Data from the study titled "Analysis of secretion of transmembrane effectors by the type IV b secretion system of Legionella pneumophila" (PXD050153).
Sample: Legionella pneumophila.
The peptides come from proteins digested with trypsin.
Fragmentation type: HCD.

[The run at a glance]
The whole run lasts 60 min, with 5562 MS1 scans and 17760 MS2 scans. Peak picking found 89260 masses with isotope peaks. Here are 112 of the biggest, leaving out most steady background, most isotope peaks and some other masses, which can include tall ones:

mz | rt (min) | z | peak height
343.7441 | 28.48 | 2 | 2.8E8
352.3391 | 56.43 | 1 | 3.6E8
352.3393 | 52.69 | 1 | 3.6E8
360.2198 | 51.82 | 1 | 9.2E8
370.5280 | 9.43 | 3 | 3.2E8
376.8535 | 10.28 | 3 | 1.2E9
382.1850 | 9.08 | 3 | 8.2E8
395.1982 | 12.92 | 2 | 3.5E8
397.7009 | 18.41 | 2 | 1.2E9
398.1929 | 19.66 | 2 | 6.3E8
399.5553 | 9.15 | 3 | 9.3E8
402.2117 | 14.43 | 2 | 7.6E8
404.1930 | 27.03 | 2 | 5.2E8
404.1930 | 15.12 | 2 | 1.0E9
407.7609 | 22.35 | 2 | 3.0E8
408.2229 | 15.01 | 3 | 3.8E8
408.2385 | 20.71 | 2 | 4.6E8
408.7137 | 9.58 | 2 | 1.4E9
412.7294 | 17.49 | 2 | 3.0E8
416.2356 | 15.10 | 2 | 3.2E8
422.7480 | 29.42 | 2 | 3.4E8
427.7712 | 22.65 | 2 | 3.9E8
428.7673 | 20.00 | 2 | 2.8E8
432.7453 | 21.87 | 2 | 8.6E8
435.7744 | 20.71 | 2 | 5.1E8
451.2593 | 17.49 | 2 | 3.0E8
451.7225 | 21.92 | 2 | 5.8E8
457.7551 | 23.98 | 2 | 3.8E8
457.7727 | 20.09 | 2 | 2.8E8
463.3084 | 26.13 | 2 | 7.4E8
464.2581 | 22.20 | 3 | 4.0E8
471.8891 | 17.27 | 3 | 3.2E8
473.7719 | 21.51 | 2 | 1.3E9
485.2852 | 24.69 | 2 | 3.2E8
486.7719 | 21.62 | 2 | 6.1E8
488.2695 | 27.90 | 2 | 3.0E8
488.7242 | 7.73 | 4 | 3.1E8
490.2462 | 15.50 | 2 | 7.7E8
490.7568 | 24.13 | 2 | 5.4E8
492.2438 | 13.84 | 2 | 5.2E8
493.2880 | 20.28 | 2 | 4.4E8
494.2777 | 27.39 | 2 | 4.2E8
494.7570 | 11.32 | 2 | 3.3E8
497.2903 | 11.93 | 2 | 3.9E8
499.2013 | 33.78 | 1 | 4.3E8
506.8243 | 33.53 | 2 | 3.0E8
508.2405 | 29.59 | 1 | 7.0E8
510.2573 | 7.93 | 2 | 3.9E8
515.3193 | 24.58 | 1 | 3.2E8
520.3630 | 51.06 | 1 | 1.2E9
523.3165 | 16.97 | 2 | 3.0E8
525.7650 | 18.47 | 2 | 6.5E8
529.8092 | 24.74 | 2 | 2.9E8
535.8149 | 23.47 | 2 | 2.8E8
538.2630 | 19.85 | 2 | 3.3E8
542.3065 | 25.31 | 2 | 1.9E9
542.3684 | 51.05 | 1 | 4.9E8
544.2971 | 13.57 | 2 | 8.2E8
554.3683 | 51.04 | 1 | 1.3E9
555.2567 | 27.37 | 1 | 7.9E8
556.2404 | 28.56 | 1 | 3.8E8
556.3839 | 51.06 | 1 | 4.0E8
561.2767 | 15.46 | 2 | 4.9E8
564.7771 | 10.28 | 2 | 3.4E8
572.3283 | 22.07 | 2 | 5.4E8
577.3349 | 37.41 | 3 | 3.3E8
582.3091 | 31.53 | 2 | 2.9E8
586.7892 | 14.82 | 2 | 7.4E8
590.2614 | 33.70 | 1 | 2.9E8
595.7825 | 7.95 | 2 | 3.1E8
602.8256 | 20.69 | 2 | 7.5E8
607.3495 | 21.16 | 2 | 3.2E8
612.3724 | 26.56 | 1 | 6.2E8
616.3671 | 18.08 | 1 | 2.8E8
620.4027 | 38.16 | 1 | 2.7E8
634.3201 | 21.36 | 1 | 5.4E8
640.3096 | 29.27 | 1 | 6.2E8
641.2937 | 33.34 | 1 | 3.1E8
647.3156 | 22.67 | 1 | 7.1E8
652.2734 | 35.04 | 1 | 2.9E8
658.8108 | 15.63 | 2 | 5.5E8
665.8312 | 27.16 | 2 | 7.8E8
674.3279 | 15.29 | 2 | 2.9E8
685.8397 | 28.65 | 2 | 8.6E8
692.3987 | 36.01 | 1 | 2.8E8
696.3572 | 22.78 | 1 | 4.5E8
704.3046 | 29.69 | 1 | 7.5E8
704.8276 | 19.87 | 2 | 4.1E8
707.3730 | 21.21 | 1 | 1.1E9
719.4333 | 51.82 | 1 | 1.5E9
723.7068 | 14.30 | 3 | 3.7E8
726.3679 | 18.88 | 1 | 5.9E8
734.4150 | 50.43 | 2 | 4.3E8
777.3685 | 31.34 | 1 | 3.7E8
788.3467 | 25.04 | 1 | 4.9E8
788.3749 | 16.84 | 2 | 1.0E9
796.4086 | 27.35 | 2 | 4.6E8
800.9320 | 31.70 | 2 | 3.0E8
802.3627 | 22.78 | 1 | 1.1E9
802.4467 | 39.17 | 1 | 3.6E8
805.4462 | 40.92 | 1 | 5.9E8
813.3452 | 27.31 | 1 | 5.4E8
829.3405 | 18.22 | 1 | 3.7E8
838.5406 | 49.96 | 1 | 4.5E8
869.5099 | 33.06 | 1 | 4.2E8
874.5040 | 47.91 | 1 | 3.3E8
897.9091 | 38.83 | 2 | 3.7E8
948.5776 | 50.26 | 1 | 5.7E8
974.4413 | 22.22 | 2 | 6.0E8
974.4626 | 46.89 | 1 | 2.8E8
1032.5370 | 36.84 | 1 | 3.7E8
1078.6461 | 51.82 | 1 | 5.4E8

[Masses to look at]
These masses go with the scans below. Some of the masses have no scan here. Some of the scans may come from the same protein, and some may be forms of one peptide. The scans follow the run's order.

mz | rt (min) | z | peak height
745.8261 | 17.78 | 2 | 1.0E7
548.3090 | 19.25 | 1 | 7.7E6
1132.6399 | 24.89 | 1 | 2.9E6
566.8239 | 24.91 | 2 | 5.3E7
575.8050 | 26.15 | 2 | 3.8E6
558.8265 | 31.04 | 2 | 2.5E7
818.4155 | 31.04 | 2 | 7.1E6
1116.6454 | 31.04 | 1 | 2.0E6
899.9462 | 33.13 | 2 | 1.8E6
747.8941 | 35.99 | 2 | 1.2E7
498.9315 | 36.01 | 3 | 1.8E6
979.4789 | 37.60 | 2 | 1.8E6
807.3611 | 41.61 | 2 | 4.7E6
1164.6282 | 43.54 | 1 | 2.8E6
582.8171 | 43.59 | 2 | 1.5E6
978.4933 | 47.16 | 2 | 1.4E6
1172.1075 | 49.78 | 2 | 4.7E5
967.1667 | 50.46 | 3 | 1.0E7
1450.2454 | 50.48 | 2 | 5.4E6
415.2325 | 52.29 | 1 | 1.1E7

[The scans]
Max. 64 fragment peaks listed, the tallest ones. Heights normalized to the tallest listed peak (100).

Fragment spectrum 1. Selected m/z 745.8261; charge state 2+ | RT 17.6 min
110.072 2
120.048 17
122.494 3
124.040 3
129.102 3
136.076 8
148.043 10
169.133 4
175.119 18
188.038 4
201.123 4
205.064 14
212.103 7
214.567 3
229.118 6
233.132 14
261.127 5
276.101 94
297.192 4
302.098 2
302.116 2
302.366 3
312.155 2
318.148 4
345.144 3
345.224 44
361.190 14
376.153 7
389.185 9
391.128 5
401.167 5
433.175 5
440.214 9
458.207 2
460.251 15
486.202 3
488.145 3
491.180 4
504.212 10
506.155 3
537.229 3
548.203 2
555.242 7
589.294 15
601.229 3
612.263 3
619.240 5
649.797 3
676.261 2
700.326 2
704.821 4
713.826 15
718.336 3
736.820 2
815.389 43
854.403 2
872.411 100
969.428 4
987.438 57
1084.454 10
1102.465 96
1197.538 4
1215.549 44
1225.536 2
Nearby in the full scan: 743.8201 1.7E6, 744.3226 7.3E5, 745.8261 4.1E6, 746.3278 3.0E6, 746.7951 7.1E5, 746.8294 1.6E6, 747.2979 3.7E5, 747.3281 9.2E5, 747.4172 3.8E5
What each peak is:
* 175.12 = y1
* 345.22 = y3
* 460.25 = y4
* 589.29 = y5
* 718.34 = y6
* 815.39 = y7
* 872.41 = y8
* 987.44 = y9
* 1102.47 = y10
* 1215.55 = y11
* 276.10 = b3
* 389.19 = b4
* 504.21 = b5
* 619.24 = b6
* 676.26 = b7
* 700.33 = y6-H2O
* 854.40 = y8-H2O
* 969.43 = y9-H2O
* 1084.45 = y10-H2O
* 1197.54 = y11-H2O
* 212.10 = b3-CH4SO
* 440.21 = b5-CH4SO
* 486.20 = b5-H2O
* 555.24 = b6-CH4SO
* 601.23 = b6-H2O
* 612.26 = b7-CH4SO
* 361.19 = a4
* 713.83 = p-CH4SO++
* 736.82 = p-H2O++
* 201.12 = int ID-CO
* 205.06 = int GM[Oxidation]
* 229.12 = int ID
* 233.13 = int M[Oxidation]I-CO
* 261.13 = int M[Oxidation]I
* 302.10 = int EDG
* 318.15 = int GM[Oxidation]I
* 376.15 = int M[Oxidation]ID
* 401.17 = int IDDG
* 433.18 = int GM[Oxidation]ID
* 491.18 = int M[Oxidation]IDD
Peptide call: AGM[Oxidation]IDDGPEEDGLR (99%)

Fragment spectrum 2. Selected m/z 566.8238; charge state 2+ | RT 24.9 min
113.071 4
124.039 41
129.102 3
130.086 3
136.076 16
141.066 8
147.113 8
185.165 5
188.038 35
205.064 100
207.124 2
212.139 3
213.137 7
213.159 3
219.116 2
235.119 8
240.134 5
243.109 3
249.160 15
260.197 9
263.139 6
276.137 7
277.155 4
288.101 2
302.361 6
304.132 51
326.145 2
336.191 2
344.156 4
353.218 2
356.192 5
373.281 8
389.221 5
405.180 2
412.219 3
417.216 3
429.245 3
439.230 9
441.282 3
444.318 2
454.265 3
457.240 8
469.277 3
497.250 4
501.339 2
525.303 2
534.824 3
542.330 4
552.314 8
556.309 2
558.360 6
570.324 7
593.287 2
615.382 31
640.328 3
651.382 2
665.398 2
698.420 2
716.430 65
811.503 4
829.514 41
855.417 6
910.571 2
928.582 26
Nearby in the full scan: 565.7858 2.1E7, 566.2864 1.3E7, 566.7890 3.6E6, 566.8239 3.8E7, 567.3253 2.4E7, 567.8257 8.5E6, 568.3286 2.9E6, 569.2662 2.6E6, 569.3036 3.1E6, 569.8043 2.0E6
What each peak is:
* 147.11 = y1
* 260.20 = y2
* 373.28 = y3
* 444.32 = y4
* 501.34 = y5
* 558.36 = y6
* 615.38 = y7
* 716.43 = y8
* 829.51 = y9
* 928.58 = y10
* 205.06 = b2
* 304.13 = b3
* 417.22 = b4
* 129.10 = y1-H2O
* 130.09 = y1-NH3
* 698.42 = y8-H2O
* 811.50 = y9-H2O
* 910.57 = y10-H2O
* 141.07 = b2-CH4SO
* 240.13 = b3-CH4SO
* 353.22 = b4-CH4SO
* 454.27 = b5-CH4SO
* 276.14 = a3
* 389.22 = a4
* 534.82 = p-CH4SO++
* 185.17 = int VL-CO
* 213.16 = int VL
* 243.11 = int GGGA
Peptide call: GM[Oxidation]VLTGGGALLK (99%)

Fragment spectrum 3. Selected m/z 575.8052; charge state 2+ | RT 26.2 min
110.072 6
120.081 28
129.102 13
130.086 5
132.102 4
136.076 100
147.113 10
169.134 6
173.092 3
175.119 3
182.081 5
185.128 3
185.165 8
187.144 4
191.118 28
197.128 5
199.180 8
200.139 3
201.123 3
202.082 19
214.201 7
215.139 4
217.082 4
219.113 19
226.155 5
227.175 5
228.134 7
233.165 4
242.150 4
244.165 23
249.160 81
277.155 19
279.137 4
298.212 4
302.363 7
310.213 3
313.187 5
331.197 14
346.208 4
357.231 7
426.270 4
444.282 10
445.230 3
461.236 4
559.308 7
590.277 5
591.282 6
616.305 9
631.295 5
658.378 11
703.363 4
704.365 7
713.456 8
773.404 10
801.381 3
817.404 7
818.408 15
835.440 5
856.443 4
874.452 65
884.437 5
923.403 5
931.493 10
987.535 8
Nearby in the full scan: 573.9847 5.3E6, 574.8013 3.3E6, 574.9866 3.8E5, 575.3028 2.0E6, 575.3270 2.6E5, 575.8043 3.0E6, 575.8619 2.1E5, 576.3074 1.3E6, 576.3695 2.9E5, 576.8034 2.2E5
What each peak is:
* 147.11 = y1
* 244.17 = y2
* 331.20 = y3
* 444.28 = y4
* 559.31 = y5
* 658.38 = y6
* 773.40 = y7
* 874.45 = y8
* 987.54 = y9
* 277.16 = b2
* 129.10 = y1-H2O
* 130.09 = y1-NH3
* 226.16 = y2-H2O
* 313.19 = y3-H2O
* 426.27 = y4-H2O
* 856.44 = y8-H2O
* 249.16 = a2
* 187.14 = int LT-CO
* 197.13 = int LT-H2O
* 201.12 = int LS
* 215.14 = int LT
* 217.08 = int TD
* 136.08 = immonium Y
Peptide call: YLTDVDLSPK (99%)

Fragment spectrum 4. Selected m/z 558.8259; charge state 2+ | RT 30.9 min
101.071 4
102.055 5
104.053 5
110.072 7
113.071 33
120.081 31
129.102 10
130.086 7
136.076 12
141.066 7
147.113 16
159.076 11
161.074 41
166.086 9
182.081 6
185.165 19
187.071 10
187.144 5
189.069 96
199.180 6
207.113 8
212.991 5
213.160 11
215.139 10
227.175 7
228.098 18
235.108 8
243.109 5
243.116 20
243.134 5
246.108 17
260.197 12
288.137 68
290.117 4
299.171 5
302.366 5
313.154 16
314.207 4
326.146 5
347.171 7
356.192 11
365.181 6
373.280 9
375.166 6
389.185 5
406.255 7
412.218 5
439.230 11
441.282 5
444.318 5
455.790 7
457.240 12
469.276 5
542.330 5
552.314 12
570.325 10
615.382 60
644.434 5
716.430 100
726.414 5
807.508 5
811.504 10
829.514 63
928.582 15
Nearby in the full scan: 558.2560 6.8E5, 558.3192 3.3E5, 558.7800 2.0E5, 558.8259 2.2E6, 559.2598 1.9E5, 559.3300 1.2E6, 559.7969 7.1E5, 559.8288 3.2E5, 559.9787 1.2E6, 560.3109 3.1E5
Against scan 2, the neutral mass is about 16.00 Da lighter. Shared peaks include that scan's y1, y2, y3, y4, y7, y8, y9 and y10. Moved by the same mass: that scan's b2 to 189.07, b3 to 288.14.
What each peak is:
* 147.11 = y1
* 260.20 = y2
* 373.28 = y3
* 444.32 = y4
* 615.38 = y7
* 716.43 = y8
* 829.51 = y9
* 928.58 = y10
* 189.07 = b2
* 288.14 = b3
* 129.10 = y1-H2O
* 130.09 = y1-NH3
* 811.50 = y9-H2O
* 406.26 = y9-H2O++
* 455.79 = y10-H2O++
* 161.07 = a2
* 141.07 = int TG-H2O
* 159.08 = int TG
* 185.17 = int VL-CO
* 187.14 = int LT-CO
* 199.18 = int LL-CO
* 213.16 = int VL
* 215.14 = int LT
* 227.18 = int LL
* 243.11 = int GGGA
* 299.17 = int GGAL
* 314.21 = int VLT
* 104.05 = immonium M
Peptide call: GMVLTGGGALLK (99%)

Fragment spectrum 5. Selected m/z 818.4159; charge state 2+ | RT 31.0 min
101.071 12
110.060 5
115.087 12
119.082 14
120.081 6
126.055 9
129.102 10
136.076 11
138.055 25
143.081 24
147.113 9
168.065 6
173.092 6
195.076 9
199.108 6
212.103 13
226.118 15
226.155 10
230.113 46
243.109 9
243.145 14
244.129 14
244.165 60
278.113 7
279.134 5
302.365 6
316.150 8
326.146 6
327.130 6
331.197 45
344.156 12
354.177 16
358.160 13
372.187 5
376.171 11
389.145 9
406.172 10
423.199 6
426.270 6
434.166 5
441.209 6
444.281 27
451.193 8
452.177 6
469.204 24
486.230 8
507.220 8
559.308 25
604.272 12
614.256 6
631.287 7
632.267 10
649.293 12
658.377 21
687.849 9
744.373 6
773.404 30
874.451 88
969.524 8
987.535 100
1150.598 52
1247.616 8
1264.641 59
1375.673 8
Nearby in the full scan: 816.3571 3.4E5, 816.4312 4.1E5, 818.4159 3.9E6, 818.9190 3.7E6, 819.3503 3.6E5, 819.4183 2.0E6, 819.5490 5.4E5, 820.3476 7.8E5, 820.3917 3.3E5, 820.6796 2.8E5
Relative to scan 3, the neutral mass is about 485.22 Da heavier. The peaks in common include that scan's y2, y3, y4, y5, y6, y7, y8 and y9.
What each peak is:
* 147.11 = y1
* 244.17 = y2
* 331.20 = y3
* 444.28 = y4
* 559.31 = y5
* 658.38 = y6
* 773.40 = y7
* 874.45 = y8
* 987.54 = y9
* 1150.60 = y10
* 1264.64 = y11
* 143.08 = b2
* 244.13 = b3
* 372.19 = b4
* 486.23 = b5
* 649.29 = b6
* 129.10 = y1-H2O
* 226.16 = y2-H2O
* 426.27 = y4-H2O
* 969.52 = y9-H2O
* 1247.62 = y11-NH3
* 1375.67 = y12-NH3
* 687.85 = y12-H2O++
* 226.12 = b3-H2O
* 354.18 = b4-H2O
* 469.20 = b5-NH3
* 631.29 = b6-H2O
* 632.27 = b6-NH3
* 744.37 = b7-H2O
* 115.09 = a2
* 173.09 = int AT
* 212.10 = int TQ-H2O
* 230.11 = int TQ
* 243.11 = int QN
* 278.11 = int NY
* 316.15 = int TDV
* 326.15 = int TQN-H2O
* 344.16 = int TQN
* 406.17 = int QNY
* 507.22 = int TQNY
* 101.07 = immonium Q
* 136.08 = immonium Y
Peptide call: AATQNYLTDVDLSPK (99%)

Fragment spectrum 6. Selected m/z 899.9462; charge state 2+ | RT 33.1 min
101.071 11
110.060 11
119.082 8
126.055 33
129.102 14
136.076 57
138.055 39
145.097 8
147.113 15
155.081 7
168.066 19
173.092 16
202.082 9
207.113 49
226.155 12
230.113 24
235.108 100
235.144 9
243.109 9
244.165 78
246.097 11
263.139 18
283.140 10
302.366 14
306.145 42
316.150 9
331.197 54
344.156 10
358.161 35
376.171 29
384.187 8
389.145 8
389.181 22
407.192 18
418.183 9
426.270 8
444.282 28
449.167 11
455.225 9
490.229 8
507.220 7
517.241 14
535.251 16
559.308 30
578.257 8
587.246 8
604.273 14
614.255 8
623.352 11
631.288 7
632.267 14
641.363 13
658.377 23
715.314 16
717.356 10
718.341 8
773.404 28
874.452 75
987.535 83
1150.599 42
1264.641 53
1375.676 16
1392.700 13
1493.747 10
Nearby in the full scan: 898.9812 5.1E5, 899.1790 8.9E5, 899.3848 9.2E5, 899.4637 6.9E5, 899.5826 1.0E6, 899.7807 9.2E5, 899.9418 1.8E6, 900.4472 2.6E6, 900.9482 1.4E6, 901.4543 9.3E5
Compared with scan 5, this peptide measures about 163.06 Da heavier. Shared peaks include that scan's y4, y5, y6, y7, y8, y9, y10 and y11. Shifted by that mass: that scan's b2 to 306.15 (b3 here), b3 to 407.19 (b4 here), b4 to 535.25 (b5 here).
What each peak is:
* 147.11 = y1
* 244.17 = y2
* 331.20 = y3
* 444.28 = y4
* 559.31 = y5
* 658.38 = y6
* 773.40 = y7
* 874.45 = y8
* 987.54 = y9
* 1150.60 = y10
* 1264.64 = y11
* 1392.70 = y12
* 1493.75 = y13
* 235.11 = b2
* 306.15 = b3
* 407.19 = b4
* 535.25 = b5
* 129.10 = y1-H2O
* 226.16 = y2-H2O
* 426.27 = y4-H2O
* 1375.68 = y12-NH3
* 389.18 = b4-H2O
* 517.24 = b5-H2O
* 631.29 = b6-H2O
* 632.27 = b6-NH3
* 207.11 = a2
* 145.10 = int AT-CO
* 155.08 = int AT-H2O
* 173.09 = int AT
* 230.11 = int TQ
* 243.11 = int QN
* 316.15 = int TDV
* 344.16 = int TQN
* 507.22 = int TQNY
* 101.07 = immonium Q
* 136.08 = immonium Y
Peptide call: YAATQNYLTDVDLSPK (99%)

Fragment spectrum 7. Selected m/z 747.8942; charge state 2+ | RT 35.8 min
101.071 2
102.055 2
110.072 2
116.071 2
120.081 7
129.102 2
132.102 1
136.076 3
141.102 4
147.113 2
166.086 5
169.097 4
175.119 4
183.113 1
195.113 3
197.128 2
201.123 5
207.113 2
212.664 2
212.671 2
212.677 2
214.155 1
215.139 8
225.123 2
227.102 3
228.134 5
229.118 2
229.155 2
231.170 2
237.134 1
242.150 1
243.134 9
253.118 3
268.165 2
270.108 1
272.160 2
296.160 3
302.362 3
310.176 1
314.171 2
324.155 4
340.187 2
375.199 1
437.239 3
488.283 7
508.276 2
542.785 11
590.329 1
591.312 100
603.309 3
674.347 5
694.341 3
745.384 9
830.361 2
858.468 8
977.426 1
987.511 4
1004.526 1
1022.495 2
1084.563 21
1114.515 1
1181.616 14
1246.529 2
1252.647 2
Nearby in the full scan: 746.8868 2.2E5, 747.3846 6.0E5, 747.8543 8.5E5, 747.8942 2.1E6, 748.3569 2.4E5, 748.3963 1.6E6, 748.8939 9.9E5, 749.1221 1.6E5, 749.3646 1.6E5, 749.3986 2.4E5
What each peak is:
* 175.12 = y1
* 375.20 = y3
* 488.28 = y4
* 603.31 = y5
* 674.35 = y6
* 745.38 = y7
* 858.47 = y8
* 987.51 = y9
* 1084.56 = y10
* 542.79 = y10++
* 1181.62 = y11
* 591.31 = y11++
* 1252.65 = y12
* 243.13 = b2
* 314.17 = b3
* 508.28 = b5
* 225.12 = b2-H2O
* 296.16 = b3-H2O
* 102.06 = a1
* 215.14 = a2
* 141.10 = int AP-CO
* 169.10 = int AP
* 195.11 = int PP
* 201.12 = int DI-CO
* 227.10 = int PE
* 229.12 = int DI
* 324.16 = int PPE
* 340.19 = int PEL
* 437.24 = int PPEL
Peptide call: ELAPPELAADIAER (99%)

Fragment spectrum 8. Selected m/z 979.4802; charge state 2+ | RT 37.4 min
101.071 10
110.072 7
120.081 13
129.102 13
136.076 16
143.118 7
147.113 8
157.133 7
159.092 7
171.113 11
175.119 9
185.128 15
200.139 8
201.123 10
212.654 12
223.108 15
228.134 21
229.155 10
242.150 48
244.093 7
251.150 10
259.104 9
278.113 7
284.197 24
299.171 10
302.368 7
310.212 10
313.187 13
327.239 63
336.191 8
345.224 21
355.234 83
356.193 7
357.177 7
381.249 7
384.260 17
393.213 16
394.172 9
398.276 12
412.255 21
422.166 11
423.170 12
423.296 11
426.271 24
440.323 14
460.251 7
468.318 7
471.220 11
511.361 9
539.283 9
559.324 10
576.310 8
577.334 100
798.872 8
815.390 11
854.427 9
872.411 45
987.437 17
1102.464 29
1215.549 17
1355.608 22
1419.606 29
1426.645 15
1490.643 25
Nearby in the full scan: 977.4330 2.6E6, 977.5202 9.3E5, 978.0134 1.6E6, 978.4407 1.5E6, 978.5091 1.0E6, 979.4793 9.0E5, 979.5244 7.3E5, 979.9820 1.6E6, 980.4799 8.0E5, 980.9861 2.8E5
Relative to scan 1, this peptide measures about 467.31 Da heavier. The peaks in common include scan 1's y1, y3, y4, y7, y8, y9, y10 and y11.
What each peak is:
* 175.12 = y1
* 345.22 = y3
* 460.25 = y4
* 815.39 = y7
* 872.41 = y8
* 987.44 = y9
* 1102.46 = y10
* 1215.55 = y11
* 1419.61 = y13
* 1490.64 = y14
* 171.11 = b2
* 284.20 = b3
* 355.23 = b4
* 468.32 = b5
* 1355.61 = y13-CH4SO
* 1426.65 = y14-CH4SO
* 143.12 = a2
* 327.24 = a4
* 440.32 = a5
* 242.15 = int GIA
* 313.19 = int ALAG
Peptide call: LGIALAGM[Oxidation]IDDGPEEDGLR (99%)

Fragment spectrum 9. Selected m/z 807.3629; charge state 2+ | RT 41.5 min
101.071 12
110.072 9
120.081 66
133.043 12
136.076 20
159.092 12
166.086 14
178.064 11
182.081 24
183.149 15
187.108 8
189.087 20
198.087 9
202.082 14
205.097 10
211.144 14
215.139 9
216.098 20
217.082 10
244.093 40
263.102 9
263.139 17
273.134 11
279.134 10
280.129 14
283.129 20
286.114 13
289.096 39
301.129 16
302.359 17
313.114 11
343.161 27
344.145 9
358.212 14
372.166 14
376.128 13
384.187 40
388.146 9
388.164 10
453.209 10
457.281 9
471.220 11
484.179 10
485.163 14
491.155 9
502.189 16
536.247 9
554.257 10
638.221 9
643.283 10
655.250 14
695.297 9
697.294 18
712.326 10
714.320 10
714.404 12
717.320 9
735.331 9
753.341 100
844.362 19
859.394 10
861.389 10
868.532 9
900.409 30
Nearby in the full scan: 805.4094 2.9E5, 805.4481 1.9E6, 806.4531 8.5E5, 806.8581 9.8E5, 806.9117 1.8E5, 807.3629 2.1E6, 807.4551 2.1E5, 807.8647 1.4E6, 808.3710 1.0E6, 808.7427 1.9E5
What each peak is:
* 182.08 = y1
* 283.13 = y2
* 753.34 = y7
* 900.41 = y8
* 244.09 = b2
* 343.16 = b3
* 643.28 = b5
* 714.32 = b6
* 861.39 = b7
* 735.33 = y7-H2O
* 697.29 = b6-NH3
* 844.36 = b7-NH3
* 216.10 = a2
* 189.09 = int ST
* 273.13 = int NW-CO
* 301.13 = int NW
* 372.17 = int NWA
* 384.19 = int PTGQ
* 471.22 = int PTGQS
* 101.07 = immonium Q
* 120.08 = immonium F
* 136.08 = immonium Y
* 159.09 = immonium W
Peptide call: NEVNWAFPTGQSTY (99%)

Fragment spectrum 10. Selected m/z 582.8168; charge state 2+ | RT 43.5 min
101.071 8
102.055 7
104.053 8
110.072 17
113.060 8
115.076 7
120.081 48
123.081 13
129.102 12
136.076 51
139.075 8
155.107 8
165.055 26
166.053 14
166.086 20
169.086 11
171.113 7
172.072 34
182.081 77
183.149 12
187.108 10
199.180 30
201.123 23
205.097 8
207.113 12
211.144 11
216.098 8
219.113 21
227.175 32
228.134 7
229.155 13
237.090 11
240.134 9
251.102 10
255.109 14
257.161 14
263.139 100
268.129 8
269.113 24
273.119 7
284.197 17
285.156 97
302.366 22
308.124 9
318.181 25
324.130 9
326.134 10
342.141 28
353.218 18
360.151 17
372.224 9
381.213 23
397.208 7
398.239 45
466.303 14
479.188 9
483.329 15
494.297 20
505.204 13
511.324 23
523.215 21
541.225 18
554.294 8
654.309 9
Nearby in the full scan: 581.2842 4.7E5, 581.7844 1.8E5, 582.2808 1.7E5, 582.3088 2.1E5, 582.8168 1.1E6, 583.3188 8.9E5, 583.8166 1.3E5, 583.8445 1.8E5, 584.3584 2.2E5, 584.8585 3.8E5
What each peak is:
* 182.08 = y1
* 269.11 = y2
* 326.13 = y3
* 541.23 = y6
* 654.31 = y7
* 172.07 = b2
* 285.16 = b3
* 398.24 = b4
* 511.32 = b5
* 251.10 = y2-H2O
* 308.12 = y3-H2O
* 523.22 = y6-H2O
* 268.13 = b3-NH3
* 381.21 = b4-NH3
* 494.30 = b5-NH3
* 257.16 = a3
* 483.33 = a5
* 216.10 = int GGT
* 228.13 = int IGG
* 273.12 = int GGTG
* 284.20 = int GIL
* 136.08 = immonium Y
Peptide call: NGILLIGGTGSY (99%)

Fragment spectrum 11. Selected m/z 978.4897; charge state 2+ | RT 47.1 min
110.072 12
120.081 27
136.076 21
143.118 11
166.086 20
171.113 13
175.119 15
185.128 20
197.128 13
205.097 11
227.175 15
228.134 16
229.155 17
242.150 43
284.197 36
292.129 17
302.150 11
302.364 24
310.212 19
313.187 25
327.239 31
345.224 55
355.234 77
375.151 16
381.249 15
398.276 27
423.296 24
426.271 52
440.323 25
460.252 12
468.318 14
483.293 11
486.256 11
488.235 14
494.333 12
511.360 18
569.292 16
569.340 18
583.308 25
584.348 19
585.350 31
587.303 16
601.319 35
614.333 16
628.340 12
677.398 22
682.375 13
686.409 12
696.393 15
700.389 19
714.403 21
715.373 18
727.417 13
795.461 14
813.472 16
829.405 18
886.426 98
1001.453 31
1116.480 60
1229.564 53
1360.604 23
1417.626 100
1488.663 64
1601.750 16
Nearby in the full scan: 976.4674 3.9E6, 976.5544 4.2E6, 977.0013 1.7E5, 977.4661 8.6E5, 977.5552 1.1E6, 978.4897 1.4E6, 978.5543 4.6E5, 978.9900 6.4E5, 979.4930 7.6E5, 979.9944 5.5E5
What each peak is:
* 175.12 = y1
* 345.22 = y3
* 460.25 = y4
* 829.41 = y7
* 886.43 = y8
* 1001.45 = y9
* 1116.48 = y10
* 1229.56 = y11
* 1360.60 = y12
* 1417.63 = y13
* 1488.66 = y14
* 1601.75 = y15
* 171.11 = b2
* 284.20 = b3
* 355.23 = b4
* 468.32 = b5
* 727.42 = b8
* 143.12 = a2
* 327.24 = a4
* 440.32 = a5
* 185.13 = int IA
* 242.15 = int GIA
* 313.19 = int ALAG
Peptide call: LGIALAGMIDDGPE[Methyl]EDGLR (45%); else LGIALAGMIDDGPEE[Methyl]DGLR (45%)
These differ only in where the modification sits.

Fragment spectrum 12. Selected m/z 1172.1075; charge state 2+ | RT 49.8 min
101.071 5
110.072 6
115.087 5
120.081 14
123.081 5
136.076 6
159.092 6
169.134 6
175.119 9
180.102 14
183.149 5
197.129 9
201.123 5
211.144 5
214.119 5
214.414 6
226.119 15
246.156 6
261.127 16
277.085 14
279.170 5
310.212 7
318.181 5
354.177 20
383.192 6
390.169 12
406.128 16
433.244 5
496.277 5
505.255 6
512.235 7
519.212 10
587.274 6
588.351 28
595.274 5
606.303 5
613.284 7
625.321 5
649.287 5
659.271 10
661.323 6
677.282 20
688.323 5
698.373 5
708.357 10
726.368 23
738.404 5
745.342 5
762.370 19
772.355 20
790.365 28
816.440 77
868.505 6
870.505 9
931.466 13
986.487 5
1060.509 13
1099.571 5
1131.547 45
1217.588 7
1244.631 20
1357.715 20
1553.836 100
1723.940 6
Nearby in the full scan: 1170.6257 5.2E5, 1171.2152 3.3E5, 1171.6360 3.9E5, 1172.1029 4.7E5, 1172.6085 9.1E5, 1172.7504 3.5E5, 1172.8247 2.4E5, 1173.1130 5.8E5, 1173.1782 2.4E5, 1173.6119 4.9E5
What each peak is:
* 175.12 = y1
* 246.16 = y2
* 505.26 = y4
* 606.30 = y5
* 816.44 = y7
* 931.47 = y8
* 1060.51 = y9
* 1131.55 = y10
* 1244.63 = y11
* 1357.72 = y12
* 1553.84 = y14
* 1723.94 = y16
* 261.13 = b2
* 390.17 = b3
* 519.21 = b4
* 677.28 = b6
* 790.37 = b7
* 986.49 = b9
* 1099.57 = b10
* 197.13 = b2-CH4SO
* 613.28 = b6-CH4SO
* 659.27 = b6-H2O
* 726.37 = b7-CH4SO
* 772.36 = b7-H2O
* 649.29 = a6
* 762.37 = a7
* 183.15 = int LP-CO
* 211.14 = int LP
* 277.09 = int M[Oxidation]E
* 310.21 = int LPV
* 406.13 = int M[Oxidation]EE
Peptide call: LM[Oxidation]EETGLPVLIAEDPLTC[Carbamidomethyl]VAR (90%)

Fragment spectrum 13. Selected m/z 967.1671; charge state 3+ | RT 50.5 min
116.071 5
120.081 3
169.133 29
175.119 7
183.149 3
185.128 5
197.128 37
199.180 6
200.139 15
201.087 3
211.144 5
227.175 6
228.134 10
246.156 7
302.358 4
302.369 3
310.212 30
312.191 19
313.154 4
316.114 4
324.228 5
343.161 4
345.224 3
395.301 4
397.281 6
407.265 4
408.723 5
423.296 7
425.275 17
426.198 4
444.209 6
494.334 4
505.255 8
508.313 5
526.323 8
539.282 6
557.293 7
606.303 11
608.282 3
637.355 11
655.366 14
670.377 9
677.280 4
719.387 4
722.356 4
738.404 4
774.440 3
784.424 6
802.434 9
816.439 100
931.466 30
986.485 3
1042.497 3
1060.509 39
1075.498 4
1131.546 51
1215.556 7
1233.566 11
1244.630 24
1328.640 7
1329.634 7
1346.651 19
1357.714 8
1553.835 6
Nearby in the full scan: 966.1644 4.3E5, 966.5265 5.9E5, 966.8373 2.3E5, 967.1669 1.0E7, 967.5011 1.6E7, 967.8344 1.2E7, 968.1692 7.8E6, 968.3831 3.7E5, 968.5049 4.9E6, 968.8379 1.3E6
Against scan 12, this peptide measures about 556.28 Da heavier. Shared peaks include that scan's y5, y7, y8, y9, y10, y11, y12 and y14. Shifted by that mass: that scan's b4 to 1075.50 (b9 here), b6 to 1233.57 (b11 here), b7 to 1346.65 (b12 here).
What each peak is:
* 175.12 = y1
* 246.16 = y2
* 345.22 = y3
* 505.26 = y4
* 606.30 = y5
* 719.39 = y6
* 816.44 = y7
* 408.72 = y7++
* 931.47 = y8
* 1060.51 = y9
* 1131.55 = y10
* 1244.63 = y11
* 1357.71 = y12
* 1553.84 = y14
* 228.13 = b2
* 343.16 = b3
* 444.21 = b4
* 557.29 = b5
* 670.38 = b6
* 1075.50 = b9
* 1233.57 = b11
* 1346.65 = b12
* 1042.50 = y9-H2O
* 426.20 = b4-H2O
* 539.28 = b5-H2O
* 1215.56 = b11-H2O
* 1328.64 = b12-H2O
* 1329.63 = b12-NH3
* 200.14 = a2
* 169.13 = int PV-CO
* 183.15 = int LP-CO
* 185.13 = int IA
* 197.13 = int PV
* 199.18 = int LL-CO
* 201.09 = int AE
* 211.14 = int LP
* 227.18 = int LL
* 310.21 = int LPV
* 312.19 = int PLT
* 316.11 = int AED
* 397.28 = int VLIA
* 423.30 = int LPVL
* 494.33 = int PVLIA
Peptide call: NIDTLLM[Oxidation]EETGLPVLIAEDPLTC[Carbamidomethyl]VAR (99%)

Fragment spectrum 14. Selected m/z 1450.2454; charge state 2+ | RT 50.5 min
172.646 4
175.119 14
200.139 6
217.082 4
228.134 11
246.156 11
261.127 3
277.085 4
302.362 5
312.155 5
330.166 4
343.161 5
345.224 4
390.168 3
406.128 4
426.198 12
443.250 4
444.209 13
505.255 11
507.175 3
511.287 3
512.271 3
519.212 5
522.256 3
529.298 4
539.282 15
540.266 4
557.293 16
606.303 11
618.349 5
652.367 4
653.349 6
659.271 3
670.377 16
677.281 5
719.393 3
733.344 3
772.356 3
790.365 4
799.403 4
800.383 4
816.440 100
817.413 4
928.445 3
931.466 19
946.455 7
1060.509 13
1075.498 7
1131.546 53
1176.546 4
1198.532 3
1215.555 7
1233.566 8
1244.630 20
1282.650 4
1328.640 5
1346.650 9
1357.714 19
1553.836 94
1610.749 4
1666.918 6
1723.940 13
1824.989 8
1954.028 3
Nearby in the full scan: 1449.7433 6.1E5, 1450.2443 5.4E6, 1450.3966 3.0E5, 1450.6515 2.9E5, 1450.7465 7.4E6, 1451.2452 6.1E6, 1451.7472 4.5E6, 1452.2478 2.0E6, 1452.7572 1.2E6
Same neutral mass as scan 13, in a different charge state and at about the same time. Recurring here: scan 13's y6, y7, y8, y9, y10, y11, y12 and y14.
What each peak is:
* 175.12 = y1
* 246.16 = y2
* 345.22 = y3
* 505.26 = y4
* 606.30 = y5
* 719.39 = y6
* 816.44 = y7
* 931.47 = y8
* 1060.51 = y9
* 1131.55 = y10
* 1244.63 = y11
* 1357.71 = y12
* 1553.84 = y14
* 1666.92 = y15
* 1723.94 = y16
* 1824.99 = y17
* 1954.03 = y18
* 228.13 = b2
* 343.16 = b3
* 444.21 = b4
* 557.29 = b5
* 670.38 = b6
* 817.41 = b7
* 946.46 = b8
* 1075.50 = b9
* 1176.55 = b10
* 1233.57 = b11
* 1346.65 = b12
* 426.20 = b4-H2O
* 539.28 = b5-H2O
* 540.27 = b5-NH3
* 652.37 = b6-H2O
* 653.35 = b6-NH3
* 799.40 = b7-H2O
* 800.38 = b7-NH3
* 928.45 = b8-H2O
* 1215.56 = b11-H2O
* 1282.65 = b12-CH4SO
* 1328.64 = b12-H2O
* 200.14 = a2
* 529.30 = a5
* 217.08 = int DT
* 261.13 = int LM[Oxidation]
* 277.09 = int M[Oxidation]E
* 312.16 = int IDT-H2O
* 330.17 = int IDT
* 390.17 = int LM[Oxidation]E
* 406.13 = int M[Oxidation]EE
* 443.25 = int IDTL
* 507.18 = int M[Oxidation]EET
* 519.21 = int LM[Oxidation]EE
Peptide call: NIDTLLM[Oxidation]EETGLPVLIAEDPLTC[Carbamidomethyl]VAR (99%)

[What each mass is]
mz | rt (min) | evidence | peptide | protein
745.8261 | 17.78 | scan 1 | AGM[Oxidation]IDDGPEEDGLR | Outer membrane protein (A0A378KCP8)
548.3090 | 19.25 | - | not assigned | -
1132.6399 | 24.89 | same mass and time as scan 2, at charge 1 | GM[Oxidation]VLTGGGALLK | Cell shape-determining protein MreB (A0A0C9N220)
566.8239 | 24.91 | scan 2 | GM[Oxidation]VLTGGGALLK | Cell shape-determining protein MreB (A0A0C9N220)
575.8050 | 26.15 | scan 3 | YLTDVDLSPK | Outer membrane protein (A0A378KCP8)
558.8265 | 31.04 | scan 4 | GMVLTGGGALLK | Cell shape-determining protein MreB (A0A0C9N220)
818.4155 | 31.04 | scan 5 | AATQNYLTDVDLSPK | Outer membrane protein (A0A378KCP8)
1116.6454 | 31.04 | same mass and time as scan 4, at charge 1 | GMVLTGGGALLK | Cell shape-determining protein MreB (A0A0C9N220)
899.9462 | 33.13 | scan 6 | YAATQNYLTDVDLSPK | Outer membrane protein (A0A378KCP8)
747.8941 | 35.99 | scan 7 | ELAPPELAADIAER | Cell shape-determining protein MreB (A0A0C9N220)
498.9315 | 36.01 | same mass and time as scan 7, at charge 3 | ELAPPELAADIAER | Cell shape-determining protein MreB (A0A0C9N220)
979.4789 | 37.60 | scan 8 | LGIALAGM[Oxidation]IDDGPEEDGLR | Outer membrane protein (A0A378KCP8)
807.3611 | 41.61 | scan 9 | NEVNWAFPTGQSTY | Outer membrane protein (A0A378KCP8)
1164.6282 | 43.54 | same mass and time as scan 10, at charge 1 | NGILLIGGTGSY | Outer membrane protein (A0A378KCP8)
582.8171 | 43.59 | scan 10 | NGILLIGGTGSY | Outer membrane protein (A0A378KCP8)
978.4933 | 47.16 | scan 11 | LGIALAGMIDDGPE[Methyl]EDGLR (site uncertain) | Outer membrane protein (A0A378KCP8)
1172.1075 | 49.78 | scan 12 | LM[Oxidation]EETGLPVLIAEDPLTC[Carbamidomethyl]VAR | Cell shape-determining protein MreB (A0A0C9N220)
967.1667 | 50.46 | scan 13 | NIDTLLM[Oxidation]EETGLPVLIAEDPLTC[Carbamidomethyl]VAR | Cell shape-determining protein MreB (A0A0C9N220)
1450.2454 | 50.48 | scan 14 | NIDTLLM[Oxidation]EETGLPVLIAEDPLTC[Carbamidomethyl]VAR | Cell shape-determining protein MreB (A0A0C9N220)
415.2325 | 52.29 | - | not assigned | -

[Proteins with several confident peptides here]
- Scans 1, 3, 5, 6, 8, 9, 10 and 11: 7 peptides of Outer membrane protein (JBK99_12835, A0A378KCP8). These scans cover residues 40-51, 118-133, 156-169 and 300-318 of its 390 residues.
- Scans 2, 4, 7, 12, 13 and 14: 4 peptides of Cell shape-determining protein MreB (mreB_1, A0A0C9N220). These scans cover residues 274-325 of its 345 residues.